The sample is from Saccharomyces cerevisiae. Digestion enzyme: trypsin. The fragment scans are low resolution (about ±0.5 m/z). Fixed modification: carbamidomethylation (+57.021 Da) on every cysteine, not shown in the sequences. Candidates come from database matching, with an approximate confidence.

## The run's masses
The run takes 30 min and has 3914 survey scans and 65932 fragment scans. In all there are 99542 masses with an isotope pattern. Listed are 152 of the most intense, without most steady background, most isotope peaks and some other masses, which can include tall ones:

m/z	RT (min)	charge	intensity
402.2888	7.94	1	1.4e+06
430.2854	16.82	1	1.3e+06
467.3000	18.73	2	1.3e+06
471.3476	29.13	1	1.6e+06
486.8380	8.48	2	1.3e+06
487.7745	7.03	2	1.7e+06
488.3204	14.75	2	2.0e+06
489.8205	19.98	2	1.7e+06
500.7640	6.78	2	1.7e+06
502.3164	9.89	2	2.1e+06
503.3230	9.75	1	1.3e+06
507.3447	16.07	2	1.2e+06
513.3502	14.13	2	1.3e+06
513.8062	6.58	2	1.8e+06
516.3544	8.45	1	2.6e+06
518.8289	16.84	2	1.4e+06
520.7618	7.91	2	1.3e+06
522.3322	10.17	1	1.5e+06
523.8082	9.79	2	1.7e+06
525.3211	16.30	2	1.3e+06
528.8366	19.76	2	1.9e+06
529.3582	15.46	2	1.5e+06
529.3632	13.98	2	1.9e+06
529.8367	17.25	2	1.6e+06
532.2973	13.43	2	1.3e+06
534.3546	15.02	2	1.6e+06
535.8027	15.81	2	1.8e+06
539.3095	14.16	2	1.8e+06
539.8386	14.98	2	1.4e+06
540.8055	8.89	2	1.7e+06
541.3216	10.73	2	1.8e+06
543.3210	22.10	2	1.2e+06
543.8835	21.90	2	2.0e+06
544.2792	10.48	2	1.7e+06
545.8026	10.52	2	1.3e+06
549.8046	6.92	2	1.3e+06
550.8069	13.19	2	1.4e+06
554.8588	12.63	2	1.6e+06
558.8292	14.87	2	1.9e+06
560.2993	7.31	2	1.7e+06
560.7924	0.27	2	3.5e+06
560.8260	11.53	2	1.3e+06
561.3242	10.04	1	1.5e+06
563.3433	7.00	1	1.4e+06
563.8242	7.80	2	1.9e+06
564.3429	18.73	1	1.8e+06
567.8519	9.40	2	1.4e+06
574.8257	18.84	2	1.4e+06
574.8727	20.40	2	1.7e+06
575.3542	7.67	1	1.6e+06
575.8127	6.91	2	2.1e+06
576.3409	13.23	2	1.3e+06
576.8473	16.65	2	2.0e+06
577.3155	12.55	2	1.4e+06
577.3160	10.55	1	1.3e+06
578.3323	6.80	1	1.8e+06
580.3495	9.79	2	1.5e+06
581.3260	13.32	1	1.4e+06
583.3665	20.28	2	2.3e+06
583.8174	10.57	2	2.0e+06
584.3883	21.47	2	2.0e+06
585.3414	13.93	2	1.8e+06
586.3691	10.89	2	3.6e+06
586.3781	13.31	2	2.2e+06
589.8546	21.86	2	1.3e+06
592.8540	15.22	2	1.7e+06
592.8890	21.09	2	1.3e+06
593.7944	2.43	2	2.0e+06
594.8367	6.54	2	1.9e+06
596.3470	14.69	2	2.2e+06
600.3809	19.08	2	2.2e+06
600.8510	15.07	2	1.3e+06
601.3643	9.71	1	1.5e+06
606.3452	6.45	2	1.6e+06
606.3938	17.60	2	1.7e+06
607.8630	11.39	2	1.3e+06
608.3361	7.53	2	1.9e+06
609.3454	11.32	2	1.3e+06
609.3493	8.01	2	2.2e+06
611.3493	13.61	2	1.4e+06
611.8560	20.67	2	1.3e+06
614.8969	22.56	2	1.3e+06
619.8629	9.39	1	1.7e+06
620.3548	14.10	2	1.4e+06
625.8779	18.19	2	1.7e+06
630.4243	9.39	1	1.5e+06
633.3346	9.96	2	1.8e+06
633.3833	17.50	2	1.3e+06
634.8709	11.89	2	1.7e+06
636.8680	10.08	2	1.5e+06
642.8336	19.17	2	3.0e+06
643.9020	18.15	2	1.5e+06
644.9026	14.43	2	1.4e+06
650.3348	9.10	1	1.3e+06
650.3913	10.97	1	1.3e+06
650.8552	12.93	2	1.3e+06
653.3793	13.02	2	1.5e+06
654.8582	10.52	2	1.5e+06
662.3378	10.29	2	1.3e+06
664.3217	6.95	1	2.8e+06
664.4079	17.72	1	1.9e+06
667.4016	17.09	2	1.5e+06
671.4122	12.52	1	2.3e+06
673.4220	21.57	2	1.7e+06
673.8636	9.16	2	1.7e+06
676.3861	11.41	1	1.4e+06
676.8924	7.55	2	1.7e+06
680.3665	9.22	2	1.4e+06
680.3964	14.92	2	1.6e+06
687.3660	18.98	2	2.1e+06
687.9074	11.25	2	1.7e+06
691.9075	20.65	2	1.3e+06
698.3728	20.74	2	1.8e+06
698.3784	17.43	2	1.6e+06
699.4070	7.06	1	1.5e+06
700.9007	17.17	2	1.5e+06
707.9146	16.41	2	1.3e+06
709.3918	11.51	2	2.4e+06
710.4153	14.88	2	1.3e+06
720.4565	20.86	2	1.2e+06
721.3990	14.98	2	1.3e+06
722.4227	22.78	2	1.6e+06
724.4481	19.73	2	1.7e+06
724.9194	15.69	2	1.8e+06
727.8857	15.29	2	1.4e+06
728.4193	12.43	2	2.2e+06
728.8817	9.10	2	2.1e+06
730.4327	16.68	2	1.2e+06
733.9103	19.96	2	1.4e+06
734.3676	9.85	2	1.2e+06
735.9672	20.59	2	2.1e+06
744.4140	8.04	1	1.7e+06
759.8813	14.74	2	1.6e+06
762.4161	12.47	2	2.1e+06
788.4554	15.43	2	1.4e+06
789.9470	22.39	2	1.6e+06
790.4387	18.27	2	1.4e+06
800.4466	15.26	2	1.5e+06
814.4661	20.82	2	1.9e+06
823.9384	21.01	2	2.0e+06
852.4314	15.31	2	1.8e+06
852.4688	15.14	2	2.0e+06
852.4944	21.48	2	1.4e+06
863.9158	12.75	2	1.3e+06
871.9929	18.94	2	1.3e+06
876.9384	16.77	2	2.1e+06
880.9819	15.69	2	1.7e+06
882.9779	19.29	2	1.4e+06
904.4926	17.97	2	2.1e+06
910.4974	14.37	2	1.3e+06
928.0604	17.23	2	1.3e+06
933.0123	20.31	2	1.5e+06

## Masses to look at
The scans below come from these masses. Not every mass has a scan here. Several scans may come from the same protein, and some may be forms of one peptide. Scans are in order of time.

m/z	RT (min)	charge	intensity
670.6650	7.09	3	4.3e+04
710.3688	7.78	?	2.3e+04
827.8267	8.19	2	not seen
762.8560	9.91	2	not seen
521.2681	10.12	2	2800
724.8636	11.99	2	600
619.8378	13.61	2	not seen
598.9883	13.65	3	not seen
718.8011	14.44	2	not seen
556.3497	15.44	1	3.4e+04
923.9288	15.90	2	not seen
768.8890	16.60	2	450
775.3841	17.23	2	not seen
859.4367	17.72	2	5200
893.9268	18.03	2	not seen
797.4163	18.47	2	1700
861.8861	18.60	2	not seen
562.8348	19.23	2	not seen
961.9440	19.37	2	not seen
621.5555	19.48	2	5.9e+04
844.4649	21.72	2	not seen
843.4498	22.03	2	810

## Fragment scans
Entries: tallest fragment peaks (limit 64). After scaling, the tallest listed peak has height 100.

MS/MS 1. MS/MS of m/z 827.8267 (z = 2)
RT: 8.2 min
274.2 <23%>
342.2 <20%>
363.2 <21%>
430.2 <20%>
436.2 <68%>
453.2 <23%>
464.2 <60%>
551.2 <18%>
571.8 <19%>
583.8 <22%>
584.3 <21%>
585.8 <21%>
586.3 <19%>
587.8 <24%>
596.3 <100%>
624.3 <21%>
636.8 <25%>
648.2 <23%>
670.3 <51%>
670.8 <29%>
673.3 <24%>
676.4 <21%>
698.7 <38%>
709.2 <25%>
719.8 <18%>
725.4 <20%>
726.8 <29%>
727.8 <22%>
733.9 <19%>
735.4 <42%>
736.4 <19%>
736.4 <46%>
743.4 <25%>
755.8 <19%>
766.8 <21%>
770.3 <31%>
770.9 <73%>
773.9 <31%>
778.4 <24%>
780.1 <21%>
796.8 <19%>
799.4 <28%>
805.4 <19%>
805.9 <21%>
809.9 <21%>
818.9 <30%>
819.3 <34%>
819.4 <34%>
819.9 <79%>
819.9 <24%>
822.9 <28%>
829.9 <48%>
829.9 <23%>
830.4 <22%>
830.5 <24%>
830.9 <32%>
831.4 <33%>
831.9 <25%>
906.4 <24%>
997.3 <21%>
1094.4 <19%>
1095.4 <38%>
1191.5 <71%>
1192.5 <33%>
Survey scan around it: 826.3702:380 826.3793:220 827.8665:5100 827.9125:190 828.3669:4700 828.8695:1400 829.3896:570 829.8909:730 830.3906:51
Hits: {"DSNFPDEDDDDSRK": "favoured, 75%"}
Labelled peaks:
| m/z | ion |
|---|---|
| 735.4 | y6 |
| 1094.4 | y9 |
| 1191.5 | y10 |
| 596.3 | y10++ |
| 726.8 | y12++ |
| 770.3 | y13++ |
| 464.2 | b4 |
| 676.4 | b6 |
| 805.4 | b7 |
| 436.2 | a4 |
| 648.2 | a6 |
| 818.9 | parent-H2O++ |
| 736.4 | y6 iso1 |
| 1192.5 | y10 iso1 |

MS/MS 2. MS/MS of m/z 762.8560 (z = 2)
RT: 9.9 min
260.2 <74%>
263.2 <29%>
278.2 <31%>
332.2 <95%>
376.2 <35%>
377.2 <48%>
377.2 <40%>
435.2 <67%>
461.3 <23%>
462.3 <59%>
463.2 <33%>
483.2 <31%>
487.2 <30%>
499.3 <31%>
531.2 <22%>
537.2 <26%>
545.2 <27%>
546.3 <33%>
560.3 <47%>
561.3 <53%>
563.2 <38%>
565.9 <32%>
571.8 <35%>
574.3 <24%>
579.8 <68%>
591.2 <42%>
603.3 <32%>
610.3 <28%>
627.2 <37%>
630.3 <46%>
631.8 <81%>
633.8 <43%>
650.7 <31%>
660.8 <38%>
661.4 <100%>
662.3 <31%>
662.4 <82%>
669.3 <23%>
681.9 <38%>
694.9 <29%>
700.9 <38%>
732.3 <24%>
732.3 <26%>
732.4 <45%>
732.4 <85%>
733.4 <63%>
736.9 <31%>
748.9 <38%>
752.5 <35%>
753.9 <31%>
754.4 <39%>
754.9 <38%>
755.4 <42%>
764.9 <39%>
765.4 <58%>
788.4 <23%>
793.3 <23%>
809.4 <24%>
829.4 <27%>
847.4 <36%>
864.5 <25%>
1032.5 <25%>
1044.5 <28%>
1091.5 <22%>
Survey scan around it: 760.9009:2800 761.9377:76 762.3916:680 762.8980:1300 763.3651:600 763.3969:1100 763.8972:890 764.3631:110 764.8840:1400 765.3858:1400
Hits: {"YVNGNNMATVENAK": "secure, 99%"}
Labelled peaks:
| m/z | ion |
|---|---|
| 332.2 | y3 |
| 461.3 | y4 |
| 560.3 | y5 |
| 661.4 | y6 |
| 732.4 | y7 |
| 1091.5 | y10 |
| 546.3 | y10++ |
| 631.8 | y12++ |
| 263.2 | b2 |
| 377.2 | b3 |
| 793.3 | b7 |
| 864.5 | b8 |
| 531.2 | b5-NH3 |
| 753.9 | parent-H2O++ |

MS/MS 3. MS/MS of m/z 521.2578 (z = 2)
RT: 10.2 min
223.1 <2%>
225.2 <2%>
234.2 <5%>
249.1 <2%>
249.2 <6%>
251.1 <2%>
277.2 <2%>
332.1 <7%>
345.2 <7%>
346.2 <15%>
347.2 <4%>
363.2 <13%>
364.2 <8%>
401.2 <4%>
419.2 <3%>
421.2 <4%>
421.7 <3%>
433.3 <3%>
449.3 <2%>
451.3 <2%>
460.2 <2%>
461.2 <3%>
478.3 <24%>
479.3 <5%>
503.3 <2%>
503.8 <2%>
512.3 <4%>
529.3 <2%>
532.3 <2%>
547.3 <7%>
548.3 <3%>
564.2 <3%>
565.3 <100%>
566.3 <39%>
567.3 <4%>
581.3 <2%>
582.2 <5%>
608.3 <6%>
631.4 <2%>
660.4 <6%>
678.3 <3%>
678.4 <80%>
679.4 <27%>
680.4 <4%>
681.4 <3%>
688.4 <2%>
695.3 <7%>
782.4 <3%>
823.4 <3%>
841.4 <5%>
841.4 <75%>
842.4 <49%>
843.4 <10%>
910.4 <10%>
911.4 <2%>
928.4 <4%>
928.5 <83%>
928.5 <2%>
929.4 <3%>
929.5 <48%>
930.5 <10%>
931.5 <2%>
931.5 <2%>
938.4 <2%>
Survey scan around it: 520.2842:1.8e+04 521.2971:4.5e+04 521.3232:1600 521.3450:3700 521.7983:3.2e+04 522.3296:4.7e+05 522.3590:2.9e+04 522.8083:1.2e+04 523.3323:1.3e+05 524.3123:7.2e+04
Hits: {"ISYISDESK": "secure, 99%"}
Labelled peaks:
| m/z | ion |
|---|---|
| 234.2 | y2 |
| 363.2 | y3 |
| 478.3 | y4 |
| 565.3 | y5 |
| 678.4 | y6 |
| 841.4 | y7 |
| 421.2 | y7++ |
| 928.5 | y8 |
| 364.2 | b3 |
| 679.4 | b6 |
| 345.2 | y3-H2O |
| 461.2 | y4-NH3 |
| 660.4 | y6-H2O |
| 823.4 | y7-H2O |
| 910.4 | y8-H2O |
| 346.2 | b3-H2O or y3-NH3 |
| 512.3 | parent-H2O++ |
| 479.3 | y4 iso1 |
| 566.3 | y5 iso1 |
| 680.4 | b6 iso1 |
| 842.4 | y7 iso1 |

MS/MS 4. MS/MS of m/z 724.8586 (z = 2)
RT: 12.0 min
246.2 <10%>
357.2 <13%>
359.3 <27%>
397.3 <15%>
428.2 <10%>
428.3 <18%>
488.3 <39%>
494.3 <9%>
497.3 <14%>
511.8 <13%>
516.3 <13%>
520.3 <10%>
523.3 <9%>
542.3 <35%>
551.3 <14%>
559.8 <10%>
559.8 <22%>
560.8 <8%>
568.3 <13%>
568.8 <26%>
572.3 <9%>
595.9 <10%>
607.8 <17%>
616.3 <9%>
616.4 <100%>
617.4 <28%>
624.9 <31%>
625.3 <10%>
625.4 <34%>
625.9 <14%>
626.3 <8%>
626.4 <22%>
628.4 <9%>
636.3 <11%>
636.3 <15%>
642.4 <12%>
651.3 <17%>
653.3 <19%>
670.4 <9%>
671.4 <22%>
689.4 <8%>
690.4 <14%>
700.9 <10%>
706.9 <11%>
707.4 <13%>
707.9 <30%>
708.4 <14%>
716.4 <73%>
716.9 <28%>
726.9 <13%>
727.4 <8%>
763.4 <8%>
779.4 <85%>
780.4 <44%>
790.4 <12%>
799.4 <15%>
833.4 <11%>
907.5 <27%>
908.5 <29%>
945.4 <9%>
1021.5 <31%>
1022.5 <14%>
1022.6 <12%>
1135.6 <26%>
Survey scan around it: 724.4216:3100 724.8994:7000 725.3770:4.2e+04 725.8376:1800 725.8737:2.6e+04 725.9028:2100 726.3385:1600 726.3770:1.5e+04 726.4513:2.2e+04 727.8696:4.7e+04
Hits: {"AEINNQYQELAR": "secure, 99%"}
Labelled peaks:
| m/z | ion |
|---|---|
| 246.2 | y2 |
| 359.3 | y3 |
| 488.3 | y4 |
| 616.4 | y5 |
| 779.4 | y6 |
| 907.5 | y7 |
| 1021.5 | y8 |
| 1135.6 | y9 |
| 568.3 | y9++ |
| 624.9 | y10++ |
| 689.4 | y11++ |
| 428.3 | b4 |
| 542.3 | b5 |
| 670.4 | b6 |
| 833.4 | b7 |
| 653.3 | b6-NH3 |
| 642.4 | a6 |
| 617.4 | y5 iso1 |
| 780.4 | y6 iso1 |
| 1022.5 | y8 iso1 |

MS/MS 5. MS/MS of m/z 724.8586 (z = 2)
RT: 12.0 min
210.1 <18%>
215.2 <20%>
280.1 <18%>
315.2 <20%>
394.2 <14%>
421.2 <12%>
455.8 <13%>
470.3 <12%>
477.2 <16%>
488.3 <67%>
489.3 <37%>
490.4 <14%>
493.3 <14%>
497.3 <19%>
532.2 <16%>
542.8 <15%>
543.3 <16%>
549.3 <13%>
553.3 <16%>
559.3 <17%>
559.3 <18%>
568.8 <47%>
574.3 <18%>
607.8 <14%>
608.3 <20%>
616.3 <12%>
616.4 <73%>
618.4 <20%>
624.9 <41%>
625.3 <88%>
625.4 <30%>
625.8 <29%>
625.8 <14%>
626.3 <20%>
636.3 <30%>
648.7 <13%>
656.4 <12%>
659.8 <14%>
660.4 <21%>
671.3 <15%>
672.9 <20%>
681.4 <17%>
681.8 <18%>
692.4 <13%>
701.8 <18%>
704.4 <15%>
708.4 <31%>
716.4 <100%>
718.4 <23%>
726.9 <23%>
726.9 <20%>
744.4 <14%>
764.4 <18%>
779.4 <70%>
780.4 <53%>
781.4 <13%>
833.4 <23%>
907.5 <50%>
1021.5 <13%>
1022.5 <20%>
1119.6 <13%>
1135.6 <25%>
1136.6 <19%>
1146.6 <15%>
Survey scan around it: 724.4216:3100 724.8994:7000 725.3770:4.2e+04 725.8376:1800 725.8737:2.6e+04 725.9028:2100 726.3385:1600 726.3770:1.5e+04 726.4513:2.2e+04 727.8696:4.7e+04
The same precursor as scan 4 and at about the same time. Recurring here: scan 4's b7, y4, y5, y6, y7, y8, y9 and y10++.
Hits: {"AEINNQYQELAR": "secure, 99%"}
Labelled peaks:
| m/z | ion |
|---|---|
| 488.3 | y4 |
| 616.4 | y5 |
| 779.4 | y6 |
| 907.5 | y7 |
| 1021.5 | y8 |
| 1135.6 | y9 |
| 625.3 | y10++ |
| 833.4 | b7 |
| 470.3 | y4-H2O |
| 1136.6 | y9 iso1 |

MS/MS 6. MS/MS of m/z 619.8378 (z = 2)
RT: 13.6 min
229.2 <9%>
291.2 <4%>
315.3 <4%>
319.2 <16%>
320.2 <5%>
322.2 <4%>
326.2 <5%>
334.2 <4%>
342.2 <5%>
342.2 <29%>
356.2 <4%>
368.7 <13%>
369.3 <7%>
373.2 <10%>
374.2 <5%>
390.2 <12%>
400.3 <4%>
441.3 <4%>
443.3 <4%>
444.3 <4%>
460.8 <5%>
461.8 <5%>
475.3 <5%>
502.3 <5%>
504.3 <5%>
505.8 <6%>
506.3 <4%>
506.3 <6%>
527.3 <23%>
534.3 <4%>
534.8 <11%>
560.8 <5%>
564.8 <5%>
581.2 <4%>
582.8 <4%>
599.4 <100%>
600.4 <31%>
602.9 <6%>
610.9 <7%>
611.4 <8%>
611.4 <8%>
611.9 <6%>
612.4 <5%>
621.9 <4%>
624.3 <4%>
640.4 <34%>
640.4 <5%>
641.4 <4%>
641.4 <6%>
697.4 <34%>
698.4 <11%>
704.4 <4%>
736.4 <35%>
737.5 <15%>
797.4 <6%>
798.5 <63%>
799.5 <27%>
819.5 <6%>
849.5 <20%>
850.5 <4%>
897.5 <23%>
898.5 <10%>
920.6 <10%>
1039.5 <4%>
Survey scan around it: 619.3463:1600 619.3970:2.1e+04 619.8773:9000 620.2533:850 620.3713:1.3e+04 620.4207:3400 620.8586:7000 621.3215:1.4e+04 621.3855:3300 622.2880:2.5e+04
Hits: {"GNFALHPEVVR": "secure, 99%"}
Labelled peaks:
| m/z | ion |
|---|---|
| 502.3 | y4 |
| 599.4 | y5 |
| 736.4 | y6 |
| 368.7 | y6++ |
| 849.5 | y7 |
| 920.6 | y8 |
| 460.8 | y8++ |
| 534.3 | y9++ |
| 319.2 | b3 |
| 390.2 | b4 |
| 640.4 | b6 |
| 737.5 | b7 |
| 356.2 | y3-NH3 |
| 291.2 | a3 |
| 475.3 | a5 |
| 373.2 | b4-NH3 or y3 |
| 610.9 | parent-H2O++ |
| 600.4 | y5 iso1 |
| 850.5 | y7 iso1 |

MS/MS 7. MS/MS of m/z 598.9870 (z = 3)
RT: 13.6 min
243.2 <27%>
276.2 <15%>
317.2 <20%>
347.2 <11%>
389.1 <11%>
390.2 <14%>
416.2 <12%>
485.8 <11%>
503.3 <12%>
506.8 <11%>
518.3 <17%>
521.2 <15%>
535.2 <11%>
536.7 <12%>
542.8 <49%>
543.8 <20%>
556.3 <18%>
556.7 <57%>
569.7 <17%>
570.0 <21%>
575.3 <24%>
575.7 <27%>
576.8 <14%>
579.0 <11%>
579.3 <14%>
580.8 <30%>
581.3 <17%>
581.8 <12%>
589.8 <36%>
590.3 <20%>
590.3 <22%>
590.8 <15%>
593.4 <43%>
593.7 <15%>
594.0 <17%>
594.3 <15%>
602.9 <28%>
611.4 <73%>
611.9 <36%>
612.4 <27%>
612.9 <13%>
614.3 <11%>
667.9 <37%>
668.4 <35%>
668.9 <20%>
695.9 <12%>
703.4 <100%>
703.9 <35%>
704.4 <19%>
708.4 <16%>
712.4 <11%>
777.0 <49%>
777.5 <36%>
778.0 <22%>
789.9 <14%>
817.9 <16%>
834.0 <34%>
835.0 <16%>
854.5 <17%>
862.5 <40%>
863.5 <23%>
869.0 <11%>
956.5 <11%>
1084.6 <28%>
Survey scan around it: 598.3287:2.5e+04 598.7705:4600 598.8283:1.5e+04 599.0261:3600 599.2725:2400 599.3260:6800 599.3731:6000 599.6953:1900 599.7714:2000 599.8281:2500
Hits: {"AGNFALHPEVVREEVK": "secure, 99%"}
Labelled peaks:
| m/z | ion |
|---|---|
| 1084.6 | y9 |
| 542.8 | y9++ |
| 611.4 | y10++ |
| 667.9 | y11++ |
| 703.4 | y12++ |
| 777.0 | y13++ |
| 834.0 | y14++ |
| 556.7 | y14+++ |
| 862.5 | y15++ |
| 243.2 | b3 |
| 390.2 | b4 |
| 593.4 | parent-H2O+++ |

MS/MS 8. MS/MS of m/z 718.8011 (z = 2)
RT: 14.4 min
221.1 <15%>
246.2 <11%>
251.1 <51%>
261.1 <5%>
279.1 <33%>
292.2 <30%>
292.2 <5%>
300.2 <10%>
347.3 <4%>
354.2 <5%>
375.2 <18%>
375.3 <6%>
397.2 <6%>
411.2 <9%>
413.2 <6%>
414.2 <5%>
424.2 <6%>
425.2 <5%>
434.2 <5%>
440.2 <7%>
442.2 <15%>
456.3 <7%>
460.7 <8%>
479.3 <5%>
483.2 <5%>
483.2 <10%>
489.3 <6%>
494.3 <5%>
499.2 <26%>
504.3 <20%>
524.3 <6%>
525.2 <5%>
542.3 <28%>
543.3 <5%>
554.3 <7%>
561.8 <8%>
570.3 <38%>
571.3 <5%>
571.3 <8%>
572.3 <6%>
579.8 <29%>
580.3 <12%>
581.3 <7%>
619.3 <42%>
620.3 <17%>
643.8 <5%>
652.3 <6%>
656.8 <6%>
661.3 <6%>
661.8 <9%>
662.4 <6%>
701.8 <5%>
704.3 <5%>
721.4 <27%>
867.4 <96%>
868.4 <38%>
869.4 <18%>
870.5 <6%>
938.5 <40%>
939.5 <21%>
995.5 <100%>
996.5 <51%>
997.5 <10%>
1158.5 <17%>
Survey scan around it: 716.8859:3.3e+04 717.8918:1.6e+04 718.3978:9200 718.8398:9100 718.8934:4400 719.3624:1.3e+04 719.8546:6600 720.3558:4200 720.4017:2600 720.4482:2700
Hits: {"DYYGAFTDEEAR": "secure, 99%"}
Labelled peaks:
| m/z | ion |
|---|---|
| 246.2 | y2 |
| 375.2 | y3 |
| 504.3 | y4 |
| 619.3 | y5 |
| 867.4 | y7 |
| 434.2 | y7++ |
| 938.5 | y8 |
| 995.5 | y9 |
| 1158.5 | y10 |
| 579.8 | y10++ |
| 661.3 | y11++ |
| 279.1 | b2 |
| 442.2 | b3 |
| 499.2 | b4 |
| 570.3 | b5 |
| 261.1 | b2-H2O |
| 424.2 | b3-H2O |
| 251.1 | a2 |
| 542.3 | a5 |
| 571.3 | b5 iso1 |
| 620.3 | y5 iso1 |
| 868.4 | y7 iso1 |
| 939.5 | y8 iso1 |
| 996.5 | y9 iso1 |

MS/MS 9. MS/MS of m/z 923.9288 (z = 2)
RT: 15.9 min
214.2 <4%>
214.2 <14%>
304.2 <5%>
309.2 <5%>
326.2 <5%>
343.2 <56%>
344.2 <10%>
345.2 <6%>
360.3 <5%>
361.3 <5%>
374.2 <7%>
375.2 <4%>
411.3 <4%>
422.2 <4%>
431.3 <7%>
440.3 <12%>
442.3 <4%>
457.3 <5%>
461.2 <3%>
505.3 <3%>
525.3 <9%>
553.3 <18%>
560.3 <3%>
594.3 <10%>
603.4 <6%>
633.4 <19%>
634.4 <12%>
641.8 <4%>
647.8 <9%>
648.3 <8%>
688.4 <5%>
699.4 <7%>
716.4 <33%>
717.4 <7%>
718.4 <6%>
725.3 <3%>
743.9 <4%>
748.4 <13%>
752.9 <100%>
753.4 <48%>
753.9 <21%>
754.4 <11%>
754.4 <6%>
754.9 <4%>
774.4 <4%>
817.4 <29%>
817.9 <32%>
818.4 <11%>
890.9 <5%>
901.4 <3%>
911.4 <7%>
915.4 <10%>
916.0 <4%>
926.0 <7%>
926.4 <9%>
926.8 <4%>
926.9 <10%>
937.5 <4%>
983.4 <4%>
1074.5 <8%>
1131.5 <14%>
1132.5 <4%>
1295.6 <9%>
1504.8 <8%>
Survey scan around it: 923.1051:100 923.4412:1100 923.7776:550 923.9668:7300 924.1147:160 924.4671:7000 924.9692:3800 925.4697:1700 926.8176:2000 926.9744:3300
Hits: {"NVEPLYGYYDGSEVNK": "secure, 99%"}
Labelled peaks:
| m/z | ion |
|---|---|
| 360.3 | y3 |
| 633.4 | y6 |
| 748.4 | y7 |
| 911.4 | y8 |
| 1074.5 | y9 |
| 1131.5 | y10 |
| 647.8 | y11++ |
| 1504.8 | y13 |
| 752.9 | y13++ |
| 817.4 | y14++ |
| 214.2 | b2 |
| 343.2 | b3 |
| 440.3 | b4 |
| 553.3 | b5 |
| 716.4 | b6 |
| 743.9 | y13-H2O++ |
| 326.2 | b3-NH3 |
| 422.2 | b4-H2O |
| 699.4 | b6-NH3 |
| 525.3 | a5 |
| 688.4 | a6 |
| 717.4 | b6 iso1 |
| 1132.5 | y10 iso1 |

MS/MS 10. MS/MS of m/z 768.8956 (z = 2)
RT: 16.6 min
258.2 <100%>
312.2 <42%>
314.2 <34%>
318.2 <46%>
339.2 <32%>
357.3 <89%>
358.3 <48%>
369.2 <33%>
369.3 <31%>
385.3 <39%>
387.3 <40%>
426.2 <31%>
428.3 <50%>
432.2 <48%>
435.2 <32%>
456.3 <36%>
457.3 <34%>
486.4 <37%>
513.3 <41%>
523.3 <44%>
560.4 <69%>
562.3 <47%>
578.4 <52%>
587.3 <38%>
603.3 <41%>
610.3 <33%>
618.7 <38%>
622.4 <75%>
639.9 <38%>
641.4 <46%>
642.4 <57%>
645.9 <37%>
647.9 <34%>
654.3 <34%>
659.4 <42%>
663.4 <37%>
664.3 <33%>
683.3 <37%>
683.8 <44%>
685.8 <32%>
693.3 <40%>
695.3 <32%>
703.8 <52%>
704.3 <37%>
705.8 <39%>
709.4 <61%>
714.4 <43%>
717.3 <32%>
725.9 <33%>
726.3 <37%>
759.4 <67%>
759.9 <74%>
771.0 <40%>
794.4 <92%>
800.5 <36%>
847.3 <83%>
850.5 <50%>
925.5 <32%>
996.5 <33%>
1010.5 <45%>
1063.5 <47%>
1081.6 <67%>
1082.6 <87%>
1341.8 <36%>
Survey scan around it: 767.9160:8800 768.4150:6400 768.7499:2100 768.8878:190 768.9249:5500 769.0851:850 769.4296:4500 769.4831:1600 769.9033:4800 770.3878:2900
Hits: {"GTVVVADTGDFGSIAK": "secure, 99%"}
Labelled peaks:
| m/z | ion |
|---|---|
| 622.4 | y6 |
| 794.4 | y8 |
| 1010.5 | y10 |
| 1081.6 | y11 |
| 258.2 | b3 |
| 357.3 | b4 |
| 456.3 | b5 |
| 642.4 | b7 |
| 800.5 | b9 |
| 339.2 | b4-H2O |
| 759.9 | parent-H2O++ |

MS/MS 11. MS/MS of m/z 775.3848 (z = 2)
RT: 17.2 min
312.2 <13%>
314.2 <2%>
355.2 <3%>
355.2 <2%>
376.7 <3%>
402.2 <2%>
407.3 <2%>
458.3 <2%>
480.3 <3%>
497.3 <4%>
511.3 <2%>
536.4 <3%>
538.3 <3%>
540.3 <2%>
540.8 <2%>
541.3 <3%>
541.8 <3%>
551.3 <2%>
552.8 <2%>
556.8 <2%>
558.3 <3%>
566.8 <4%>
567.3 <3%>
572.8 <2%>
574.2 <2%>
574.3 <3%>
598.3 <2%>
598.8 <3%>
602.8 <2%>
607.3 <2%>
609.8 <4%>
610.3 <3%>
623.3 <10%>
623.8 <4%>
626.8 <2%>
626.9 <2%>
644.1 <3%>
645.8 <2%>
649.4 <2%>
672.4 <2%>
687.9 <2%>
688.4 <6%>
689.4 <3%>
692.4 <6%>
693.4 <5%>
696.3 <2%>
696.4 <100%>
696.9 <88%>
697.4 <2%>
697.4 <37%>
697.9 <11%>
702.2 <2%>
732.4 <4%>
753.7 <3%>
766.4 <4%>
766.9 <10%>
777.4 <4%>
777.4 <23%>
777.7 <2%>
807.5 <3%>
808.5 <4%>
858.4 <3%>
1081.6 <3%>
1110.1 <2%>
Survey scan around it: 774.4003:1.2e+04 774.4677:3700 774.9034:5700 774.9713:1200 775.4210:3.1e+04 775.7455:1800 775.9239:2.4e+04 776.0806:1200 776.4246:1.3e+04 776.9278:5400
Hits: {"SAPVDSWDREFLK": "probable, 90%"}
Labelled peaks:
| m/z | ion |
|---|---|
| 407.3 | y3 |
| 536.4 | y4 |
| 692.4 | y5 |
| 807.5 | y6 |
| 696.4 | y11++ |
| 355.2 | b4 |
| 858.4 | b8 |

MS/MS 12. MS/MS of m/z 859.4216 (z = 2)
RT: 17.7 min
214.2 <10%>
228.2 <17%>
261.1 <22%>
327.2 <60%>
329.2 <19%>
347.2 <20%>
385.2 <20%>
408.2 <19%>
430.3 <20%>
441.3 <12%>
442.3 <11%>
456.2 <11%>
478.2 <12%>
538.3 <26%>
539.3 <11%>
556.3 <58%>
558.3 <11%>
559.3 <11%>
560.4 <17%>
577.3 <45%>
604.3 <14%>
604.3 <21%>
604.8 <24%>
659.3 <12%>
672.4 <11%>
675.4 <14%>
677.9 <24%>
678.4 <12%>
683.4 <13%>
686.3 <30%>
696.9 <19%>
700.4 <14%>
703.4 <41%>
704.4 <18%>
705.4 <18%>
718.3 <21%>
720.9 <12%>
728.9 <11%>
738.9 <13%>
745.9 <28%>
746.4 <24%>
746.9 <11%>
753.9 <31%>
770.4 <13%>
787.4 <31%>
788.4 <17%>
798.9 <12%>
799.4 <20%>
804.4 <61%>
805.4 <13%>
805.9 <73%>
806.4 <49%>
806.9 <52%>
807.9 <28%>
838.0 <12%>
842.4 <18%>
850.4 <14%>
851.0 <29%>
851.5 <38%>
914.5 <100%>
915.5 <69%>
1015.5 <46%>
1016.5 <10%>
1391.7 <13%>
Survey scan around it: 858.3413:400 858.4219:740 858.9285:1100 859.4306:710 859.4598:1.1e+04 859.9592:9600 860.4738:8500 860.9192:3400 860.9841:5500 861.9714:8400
Hits: {"NIVNDFTPEEEAAIR": "secure, 99%"}
Labelled peaks:
| m/z | ion |
|---|---|
| 430.3 | y4 |
| 914.5 | y8 |
| 1015.5 | y9 |
| 1391.7 | y12 |
| 745.9 | y13++ |
| 228.2 | b2 |
| 327.2 | b3 |
| 441.3 | b4 |
| 556.3 | b5 |
| 703.4 | b6 |
| 804.4 | b7 |
| 799.4 | y7-H2O |
| 538.3 | b5-H2O |
| 686.3 | b6-NH3 |
| 787.4 | b7-NH3 |
| 675.4 | a6 |
| 850.4 | parent-H2O++ |
| 704.4 | b6 iso1 |
| 788.4 | b7-NH3 iso1 |
| 805.4 | b7 iso1 |
| 915.5 | y8 iso1 |
| 1016.5 | y9 iso1 |

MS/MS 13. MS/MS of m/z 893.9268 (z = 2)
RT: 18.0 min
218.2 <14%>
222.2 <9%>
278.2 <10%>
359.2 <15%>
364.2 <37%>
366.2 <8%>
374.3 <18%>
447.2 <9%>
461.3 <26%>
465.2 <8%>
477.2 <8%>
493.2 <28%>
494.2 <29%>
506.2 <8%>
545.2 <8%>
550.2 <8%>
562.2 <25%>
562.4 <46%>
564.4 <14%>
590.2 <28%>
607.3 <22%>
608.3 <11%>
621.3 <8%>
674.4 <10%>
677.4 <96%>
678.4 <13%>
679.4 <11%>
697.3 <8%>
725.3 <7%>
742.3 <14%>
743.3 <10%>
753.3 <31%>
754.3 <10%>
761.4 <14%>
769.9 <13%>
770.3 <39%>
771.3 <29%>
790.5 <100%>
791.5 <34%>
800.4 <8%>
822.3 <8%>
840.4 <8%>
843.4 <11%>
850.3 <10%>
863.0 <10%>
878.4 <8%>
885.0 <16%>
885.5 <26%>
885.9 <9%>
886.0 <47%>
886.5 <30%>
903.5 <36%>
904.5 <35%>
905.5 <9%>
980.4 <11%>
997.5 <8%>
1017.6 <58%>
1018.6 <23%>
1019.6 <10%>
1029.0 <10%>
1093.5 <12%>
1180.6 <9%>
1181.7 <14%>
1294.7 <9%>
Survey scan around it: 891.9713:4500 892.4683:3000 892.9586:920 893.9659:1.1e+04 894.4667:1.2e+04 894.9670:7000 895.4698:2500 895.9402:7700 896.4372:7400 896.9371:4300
Hits: {"TFDENYNLLDTSGVAK": "secure, 99%"}
Labelled peaks:
| m/z | ion |
|---|---|
| 218.2 | y2 |
| 374.3 | y4 |
| 461.3 | y5 |
| 562.4 | y6 |
| 677.4 | y7 |
| 790.5 | y8 |
| 903.5 | y9 |
| 1017.6 | y10 |
| 1180.6 | y11 |
| 1294.7 | y12 |
| 769.9 | y14++ |
| 843.4 | y15++ |
| 364.2 | b3 |
| 493.2 | b4 |
| 607.3 | b5 |
| 770.3 | b6 |
| 997.5 | b8 |
| 590.2 | b5-NH3 |
| 753.3 | b6-NH3 |
| 980.4 | b8-NH3 |
| 1093.5 | b9-NH3 |
| 465.2 | a4 |
| 742.3 | a6 |
| 885.0 | parent-H2O++ |
| 608.3 | b5 iso1 |
| 678.4 | y7 iso1 |
| 754.3 | b6-NH3 iso1 |
| 791.5 | y8 iso1 |
| 1018.6 | y10 iso1 |

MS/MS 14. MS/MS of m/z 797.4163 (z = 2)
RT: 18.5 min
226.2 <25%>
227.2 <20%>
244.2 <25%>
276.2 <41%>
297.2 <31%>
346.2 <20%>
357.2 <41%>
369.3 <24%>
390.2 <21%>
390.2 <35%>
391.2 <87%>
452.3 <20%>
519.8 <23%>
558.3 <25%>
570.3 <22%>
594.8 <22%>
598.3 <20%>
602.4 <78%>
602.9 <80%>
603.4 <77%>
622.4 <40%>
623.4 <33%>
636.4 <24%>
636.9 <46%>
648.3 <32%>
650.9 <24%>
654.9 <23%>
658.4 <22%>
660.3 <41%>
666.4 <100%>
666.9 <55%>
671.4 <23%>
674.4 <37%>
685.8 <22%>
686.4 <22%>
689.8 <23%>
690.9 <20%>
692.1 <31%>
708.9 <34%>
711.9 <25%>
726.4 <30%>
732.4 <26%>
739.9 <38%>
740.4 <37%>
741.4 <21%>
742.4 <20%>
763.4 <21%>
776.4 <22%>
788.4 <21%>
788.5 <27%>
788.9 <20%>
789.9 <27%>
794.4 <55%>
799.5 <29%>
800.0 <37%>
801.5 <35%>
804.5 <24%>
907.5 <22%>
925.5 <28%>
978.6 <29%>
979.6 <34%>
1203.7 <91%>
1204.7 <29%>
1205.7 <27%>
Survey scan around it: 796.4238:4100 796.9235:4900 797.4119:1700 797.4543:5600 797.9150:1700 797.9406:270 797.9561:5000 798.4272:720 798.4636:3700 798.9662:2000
Hits: {"DFKPQALGDTNLFK": "secure, 99%"}
Labelled peaks:
| m/z | ion |
|---|---|
| 622.4 | y5 |
| 794.4 | y7 |
| 907.5 | y8 |
| 978.6 | y9 |
| 1203.7 | y11 |
| 602.4 | y11++ |
| 666.4 | y12++ |
| 739.9 | y13++ |
| 391.2 | b3 |
| 650.9 | b12++ |
| 276.2 | y2-H2O |
| 390.2 | y3-NH3 |
| 776.4 | y7-H2O |
| 598.3 | b5-H2O |
| 788.5 | parent-H2O++ |
| 1204.7 | y11 iso1 |

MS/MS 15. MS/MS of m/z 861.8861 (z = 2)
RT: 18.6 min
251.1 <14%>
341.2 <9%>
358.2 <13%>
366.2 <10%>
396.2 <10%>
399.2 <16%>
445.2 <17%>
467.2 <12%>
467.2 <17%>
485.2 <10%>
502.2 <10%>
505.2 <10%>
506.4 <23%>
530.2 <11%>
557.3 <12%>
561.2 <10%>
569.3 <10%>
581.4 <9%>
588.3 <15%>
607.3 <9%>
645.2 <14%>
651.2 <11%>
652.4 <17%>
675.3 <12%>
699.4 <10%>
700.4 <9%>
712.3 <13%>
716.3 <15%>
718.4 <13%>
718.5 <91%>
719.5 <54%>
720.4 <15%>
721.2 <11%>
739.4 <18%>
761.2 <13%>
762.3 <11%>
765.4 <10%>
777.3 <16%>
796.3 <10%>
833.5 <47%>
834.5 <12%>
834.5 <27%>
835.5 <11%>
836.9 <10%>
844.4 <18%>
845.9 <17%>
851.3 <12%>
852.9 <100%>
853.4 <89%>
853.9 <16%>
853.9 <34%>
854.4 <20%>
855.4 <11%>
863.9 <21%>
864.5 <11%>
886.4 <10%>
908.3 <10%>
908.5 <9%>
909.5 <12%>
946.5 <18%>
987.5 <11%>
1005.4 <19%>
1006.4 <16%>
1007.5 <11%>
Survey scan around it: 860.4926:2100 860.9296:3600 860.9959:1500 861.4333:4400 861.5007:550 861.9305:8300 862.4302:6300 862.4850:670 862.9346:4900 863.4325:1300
Hits: {"QDNSGCDLDPDFLVK": "secure, 99%"}
Labelled peaks:
| m/z | ion |
|---|---|
| 506.4 | y4 |
| 718.5 | y6 |
| 833.5 | y7 |
| 946.5 | y8 |
| 358.2 | b3 |
| 445.2 | b4 |
| 502.2 | b5 |
| 777.3 | b7 |
| 1005.4 | b9 |
| 341.2 | b3-NH3 |
| 485.2 | b5-NH3 |
| 645.2 | b6-NH3 |
| 852.9 | parent-H2O++ |
| 719.5 | y6 iso1 |
| 834.5 | y7 iso1 |

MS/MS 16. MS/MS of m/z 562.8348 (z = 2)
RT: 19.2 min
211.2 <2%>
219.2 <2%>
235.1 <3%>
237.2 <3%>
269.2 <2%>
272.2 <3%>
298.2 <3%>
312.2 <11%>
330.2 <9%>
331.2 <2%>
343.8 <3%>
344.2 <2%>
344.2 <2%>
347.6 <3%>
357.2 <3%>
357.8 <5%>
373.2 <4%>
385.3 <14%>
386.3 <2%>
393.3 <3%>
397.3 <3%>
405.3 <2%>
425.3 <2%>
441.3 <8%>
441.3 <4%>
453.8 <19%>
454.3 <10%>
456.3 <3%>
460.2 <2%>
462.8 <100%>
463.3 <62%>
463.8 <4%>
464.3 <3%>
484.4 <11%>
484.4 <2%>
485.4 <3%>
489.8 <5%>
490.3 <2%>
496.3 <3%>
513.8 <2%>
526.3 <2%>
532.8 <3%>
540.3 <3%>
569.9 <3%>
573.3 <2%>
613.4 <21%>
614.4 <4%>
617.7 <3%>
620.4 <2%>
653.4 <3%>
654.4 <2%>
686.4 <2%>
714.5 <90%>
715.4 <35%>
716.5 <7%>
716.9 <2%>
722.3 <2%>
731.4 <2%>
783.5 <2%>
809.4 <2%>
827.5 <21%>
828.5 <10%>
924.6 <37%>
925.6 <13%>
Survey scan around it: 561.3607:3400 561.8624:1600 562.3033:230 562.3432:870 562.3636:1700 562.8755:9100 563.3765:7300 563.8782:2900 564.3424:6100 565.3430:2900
Hits: {"SIPITEVLPR": "secure, 99%"}
Labelled peaks:
| m/z | ion |
|---|---|
| 272.2 | y2 |
| 385.3 | y3 |
| 484.4 | y4 |
| 613.4 | y5 |
| 714.5 | y6 |
| 357.8 | y6++ |
| 827.5 | y7 |
| 924.6 | y8 |
| 462.8 | y8++ |
| 298.2 | b3 |
| 809.4 | y7-H2O |
| 453.8 | y8-H2O++ |
| 393.3 | b4-H2O |
| 386.3 | y3 iso1 |
| 614.4 | y5 iso1 |
| 715.4 | y6 iso1 |
| 828.5 | y7 iso1 |
| 925.6 | y8 iso1 |

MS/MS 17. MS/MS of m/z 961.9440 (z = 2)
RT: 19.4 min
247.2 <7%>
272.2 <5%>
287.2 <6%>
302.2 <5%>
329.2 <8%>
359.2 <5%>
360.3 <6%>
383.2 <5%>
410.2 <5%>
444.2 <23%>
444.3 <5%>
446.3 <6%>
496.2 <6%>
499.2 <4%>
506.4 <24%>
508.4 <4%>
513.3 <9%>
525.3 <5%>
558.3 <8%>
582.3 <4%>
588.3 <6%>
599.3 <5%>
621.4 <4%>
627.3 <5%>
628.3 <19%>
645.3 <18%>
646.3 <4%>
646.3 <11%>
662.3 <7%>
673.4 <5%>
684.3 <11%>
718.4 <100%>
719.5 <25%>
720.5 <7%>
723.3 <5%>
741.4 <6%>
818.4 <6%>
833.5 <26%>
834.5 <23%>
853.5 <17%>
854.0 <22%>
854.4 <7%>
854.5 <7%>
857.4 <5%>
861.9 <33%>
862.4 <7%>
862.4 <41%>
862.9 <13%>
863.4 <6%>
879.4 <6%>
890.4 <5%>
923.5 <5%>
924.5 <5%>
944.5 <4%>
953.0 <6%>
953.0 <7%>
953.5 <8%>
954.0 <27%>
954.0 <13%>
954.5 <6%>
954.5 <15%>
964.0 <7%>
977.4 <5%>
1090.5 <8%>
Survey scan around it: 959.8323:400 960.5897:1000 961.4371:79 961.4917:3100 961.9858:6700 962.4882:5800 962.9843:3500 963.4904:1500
Compared with scan 15, this peptide measures about 200.12 Da heavier. Recurring here: that scan's y4, y6 and y7. Moved by the same mass: that scan's b3 to 558.3 (b5 here), b4 to 645.3 (b6 here), b7 to 977.4 (b9 here).
Hits: {"SLQDNSGCDLDPDFLVK": "secure, 99%"}
Labelled peaks:
| m/z | ion |
|---|---|
| 359.2 | y3 |
| 506.4 | y4 |
| 621.4 | y5 |
| 718.4 | y6 |
| 833.5 | y7 |
| 861.9 | y15++ |
| 329.2 | b3 |
| 444.2 | b4 |
| 558.3 | b5 |
| 645.3 | b6 |
| 862.4 | b8 |
| 977.4 | b9 |
| 1090.5 | b10 |
| 627.3 | b6-H2O |
| 628.3 | b6-NH3 |
| 684.3 | b7-H2O |
| 953.0 | parent-H2O++ |
| 646.3 | b6 iso1 |
| 719.5 | y6 iso1 |

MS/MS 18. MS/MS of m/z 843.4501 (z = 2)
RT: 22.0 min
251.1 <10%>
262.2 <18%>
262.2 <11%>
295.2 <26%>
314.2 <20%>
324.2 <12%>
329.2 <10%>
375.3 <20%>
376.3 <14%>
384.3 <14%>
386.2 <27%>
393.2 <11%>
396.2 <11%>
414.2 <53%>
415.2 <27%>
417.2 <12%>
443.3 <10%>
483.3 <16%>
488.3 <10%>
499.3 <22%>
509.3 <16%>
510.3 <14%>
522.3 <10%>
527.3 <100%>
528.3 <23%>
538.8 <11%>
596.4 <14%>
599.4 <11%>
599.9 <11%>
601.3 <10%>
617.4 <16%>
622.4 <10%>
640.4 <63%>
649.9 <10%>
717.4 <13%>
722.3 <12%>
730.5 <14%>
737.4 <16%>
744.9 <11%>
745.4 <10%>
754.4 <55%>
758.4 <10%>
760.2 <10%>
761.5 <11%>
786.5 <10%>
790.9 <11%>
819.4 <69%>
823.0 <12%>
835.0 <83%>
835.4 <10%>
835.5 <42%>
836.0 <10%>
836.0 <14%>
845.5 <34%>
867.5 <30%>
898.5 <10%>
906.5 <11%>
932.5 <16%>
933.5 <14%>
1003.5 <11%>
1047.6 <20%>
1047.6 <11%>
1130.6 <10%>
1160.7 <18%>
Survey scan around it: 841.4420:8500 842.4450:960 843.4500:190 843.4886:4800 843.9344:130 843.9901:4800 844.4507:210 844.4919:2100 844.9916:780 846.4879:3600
Hits: {"PTNTLLNLSDEIIDK": "secure, 99%"}
Labelled peaks:
| m/z | ion |
|---|---|
| 262.2 | y2 |
| 375.3 | y3 |
| 488.3 | y4 |
| 617.4 | y5 |
| 819.4 | y7 |
| 932.5 | y8 |
| 414.2 | b4 |
| 527.3 | b5 |
| 640.4 | b6 |
| 754.4 | b7 |
| 867.5 | b8 |
| 599.4 | y5-H2O |
| 295.2 | b3-H2O |
| 396.2 | b4-H2O |
| 509.3 | b5-H2O |
| 622.4 | b6-H2O |
| 737.4 | b7-NH3 |
| 386.2 | a4 |
| 499.3 | a5 |
| 528.3 | b5 iso1 |

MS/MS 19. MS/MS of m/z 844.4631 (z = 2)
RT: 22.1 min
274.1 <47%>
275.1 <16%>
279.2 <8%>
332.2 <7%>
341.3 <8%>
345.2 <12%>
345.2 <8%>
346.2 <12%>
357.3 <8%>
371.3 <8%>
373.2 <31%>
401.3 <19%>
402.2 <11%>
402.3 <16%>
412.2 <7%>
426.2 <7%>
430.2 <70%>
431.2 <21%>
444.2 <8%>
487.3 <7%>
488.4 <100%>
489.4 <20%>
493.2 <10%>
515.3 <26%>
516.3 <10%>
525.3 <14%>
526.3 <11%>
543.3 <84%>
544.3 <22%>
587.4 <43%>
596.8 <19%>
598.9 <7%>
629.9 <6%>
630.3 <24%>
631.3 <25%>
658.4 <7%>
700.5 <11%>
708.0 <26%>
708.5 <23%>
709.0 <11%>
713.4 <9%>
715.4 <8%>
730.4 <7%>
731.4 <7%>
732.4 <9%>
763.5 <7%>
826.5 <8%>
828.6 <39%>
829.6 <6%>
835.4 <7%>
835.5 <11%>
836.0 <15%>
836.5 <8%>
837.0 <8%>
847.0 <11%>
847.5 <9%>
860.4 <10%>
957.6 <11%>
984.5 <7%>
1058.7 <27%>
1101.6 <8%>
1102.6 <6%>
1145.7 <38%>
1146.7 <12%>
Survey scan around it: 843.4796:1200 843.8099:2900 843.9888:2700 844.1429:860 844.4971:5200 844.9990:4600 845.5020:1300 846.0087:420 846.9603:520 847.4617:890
Hits: {"SGEVGLSTEQLVSIIR": "secure, 99%"}
Labelled peaks:
| m/z | ion |
|---|---|
| 401.3 | y3 |
| 488.4 | y4 |
| 587.4 | y5 |
| 700.5 | y6 |
| 828.6 | y7 |
| 957.6 | y8 |
| 1058.7 | y9 |
| 1145.7 | y10 |
| 629.9 | y11++ |
| 658.4 | y12++ |
| 708.0 | y13++ |
| 274.1 | b3 |
| 373.2 | b4 |
| 430.2 | b5 |
| 543.3 | b6 |
| 630.3 | b7 |
| 731.4 | b8 |
| 860.4 | b9 |
| 1101.6 | b11 |
| 763.5 | y14-H2O++ |
| 412.2 | b5-H2O |
| 525.3 | b6-H2O |
| 713.4 | b8-H2O |
| 345.2 | a4 |
| 515.3 | a6 |
| 835.5 | parent-H2O++ |
| 431.2 | b5 iso1 |
| 489.4 | y4 iso1 |
| 544.3 | b6 iso1 |
| 829.6 | y7 iso1 |
| 1102.6 | b11 iso1 |
| 1146.7 | y10 iso1 |

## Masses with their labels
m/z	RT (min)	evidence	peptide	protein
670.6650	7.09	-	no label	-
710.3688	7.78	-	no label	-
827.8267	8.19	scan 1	DSNFPDEDDDDSRK (uncertain)	SKP1, if the peptide is right
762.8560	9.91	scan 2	YVNGNNMATVENAK	TSC11
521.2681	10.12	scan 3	ISYISDESK	TAL1
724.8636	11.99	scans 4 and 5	AEINNQYQELAR	TSC11
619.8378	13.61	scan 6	GNFALHPEVVR	OYE2
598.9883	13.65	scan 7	AGNFALHPEVVREEVK	OYE2
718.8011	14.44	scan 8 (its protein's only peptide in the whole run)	DYYGAFTDEEAR	NRT1 (or a close relative) (rests on one peptide)
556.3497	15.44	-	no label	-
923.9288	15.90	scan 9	NVEPLYGYYDGSEVNK	TAF6
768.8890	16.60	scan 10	GTVVVADTGDFGSIAK	TAL1
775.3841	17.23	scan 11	SAPVDSWDREFLK	SKP1
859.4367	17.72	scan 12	NIVNDFTPEEEAAIR	SKP1
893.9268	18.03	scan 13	TFDENYNLLDTSGVAK	YNR034W-A
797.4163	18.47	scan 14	DFKPQALGDTNLFK	OYE2
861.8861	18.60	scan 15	QDNSGCDLDPDFLVK	NET1
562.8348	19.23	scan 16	SIPITEVLPR	YNR034W-A
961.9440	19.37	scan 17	SLQDNSGCDLDPDFLVK	NET1
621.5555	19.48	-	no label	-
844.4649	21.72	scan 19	SGEVGLSTEQLVSIIR	IKS1
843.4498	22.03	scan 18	PTNTLLNLSDEIIDK	NET1

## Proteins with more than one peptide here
- Scans 2, 4 and 5: 2 peptides of Target of rapamycin complex 2 subunit TSC11 (TSC11, P40061). These scans cover residues 107-118 and 1131-1144 of its 1430 residues.
- Scans 3 and 10: 2 peptides of Transaldolase (TAL1, P15019). These scans cover residues 23-38 and 288-296 of its 335 residues.
- Scans 6, 7 and 14: 3 peptides of NADPH dehydrogenase 2 (OYE2, Q03558). These scans cover residues 6-19 and 324-339 of its 400 residues.
- Scans 11 and 12: 2 peptides of Suppressor of kinetochore protein 1 (SKP1, P52286). These scans cover residues 113-125 and 171-185 of its 194 residues. Scan 1 may belong here too.
- Scans 13 and 16: 2 peptides of Uncharacterized protein YNR034W-A (YNR034W-A, Q3E841). These scans cover residues 4-13 and 19-34 of its 98 residues.
- Scans 15, 17 and 18: 3 peptides of Nucleolar protein NET1 (NET1, P47035). These scans cover residues 80-94 and 110-126 of its 1189 residues.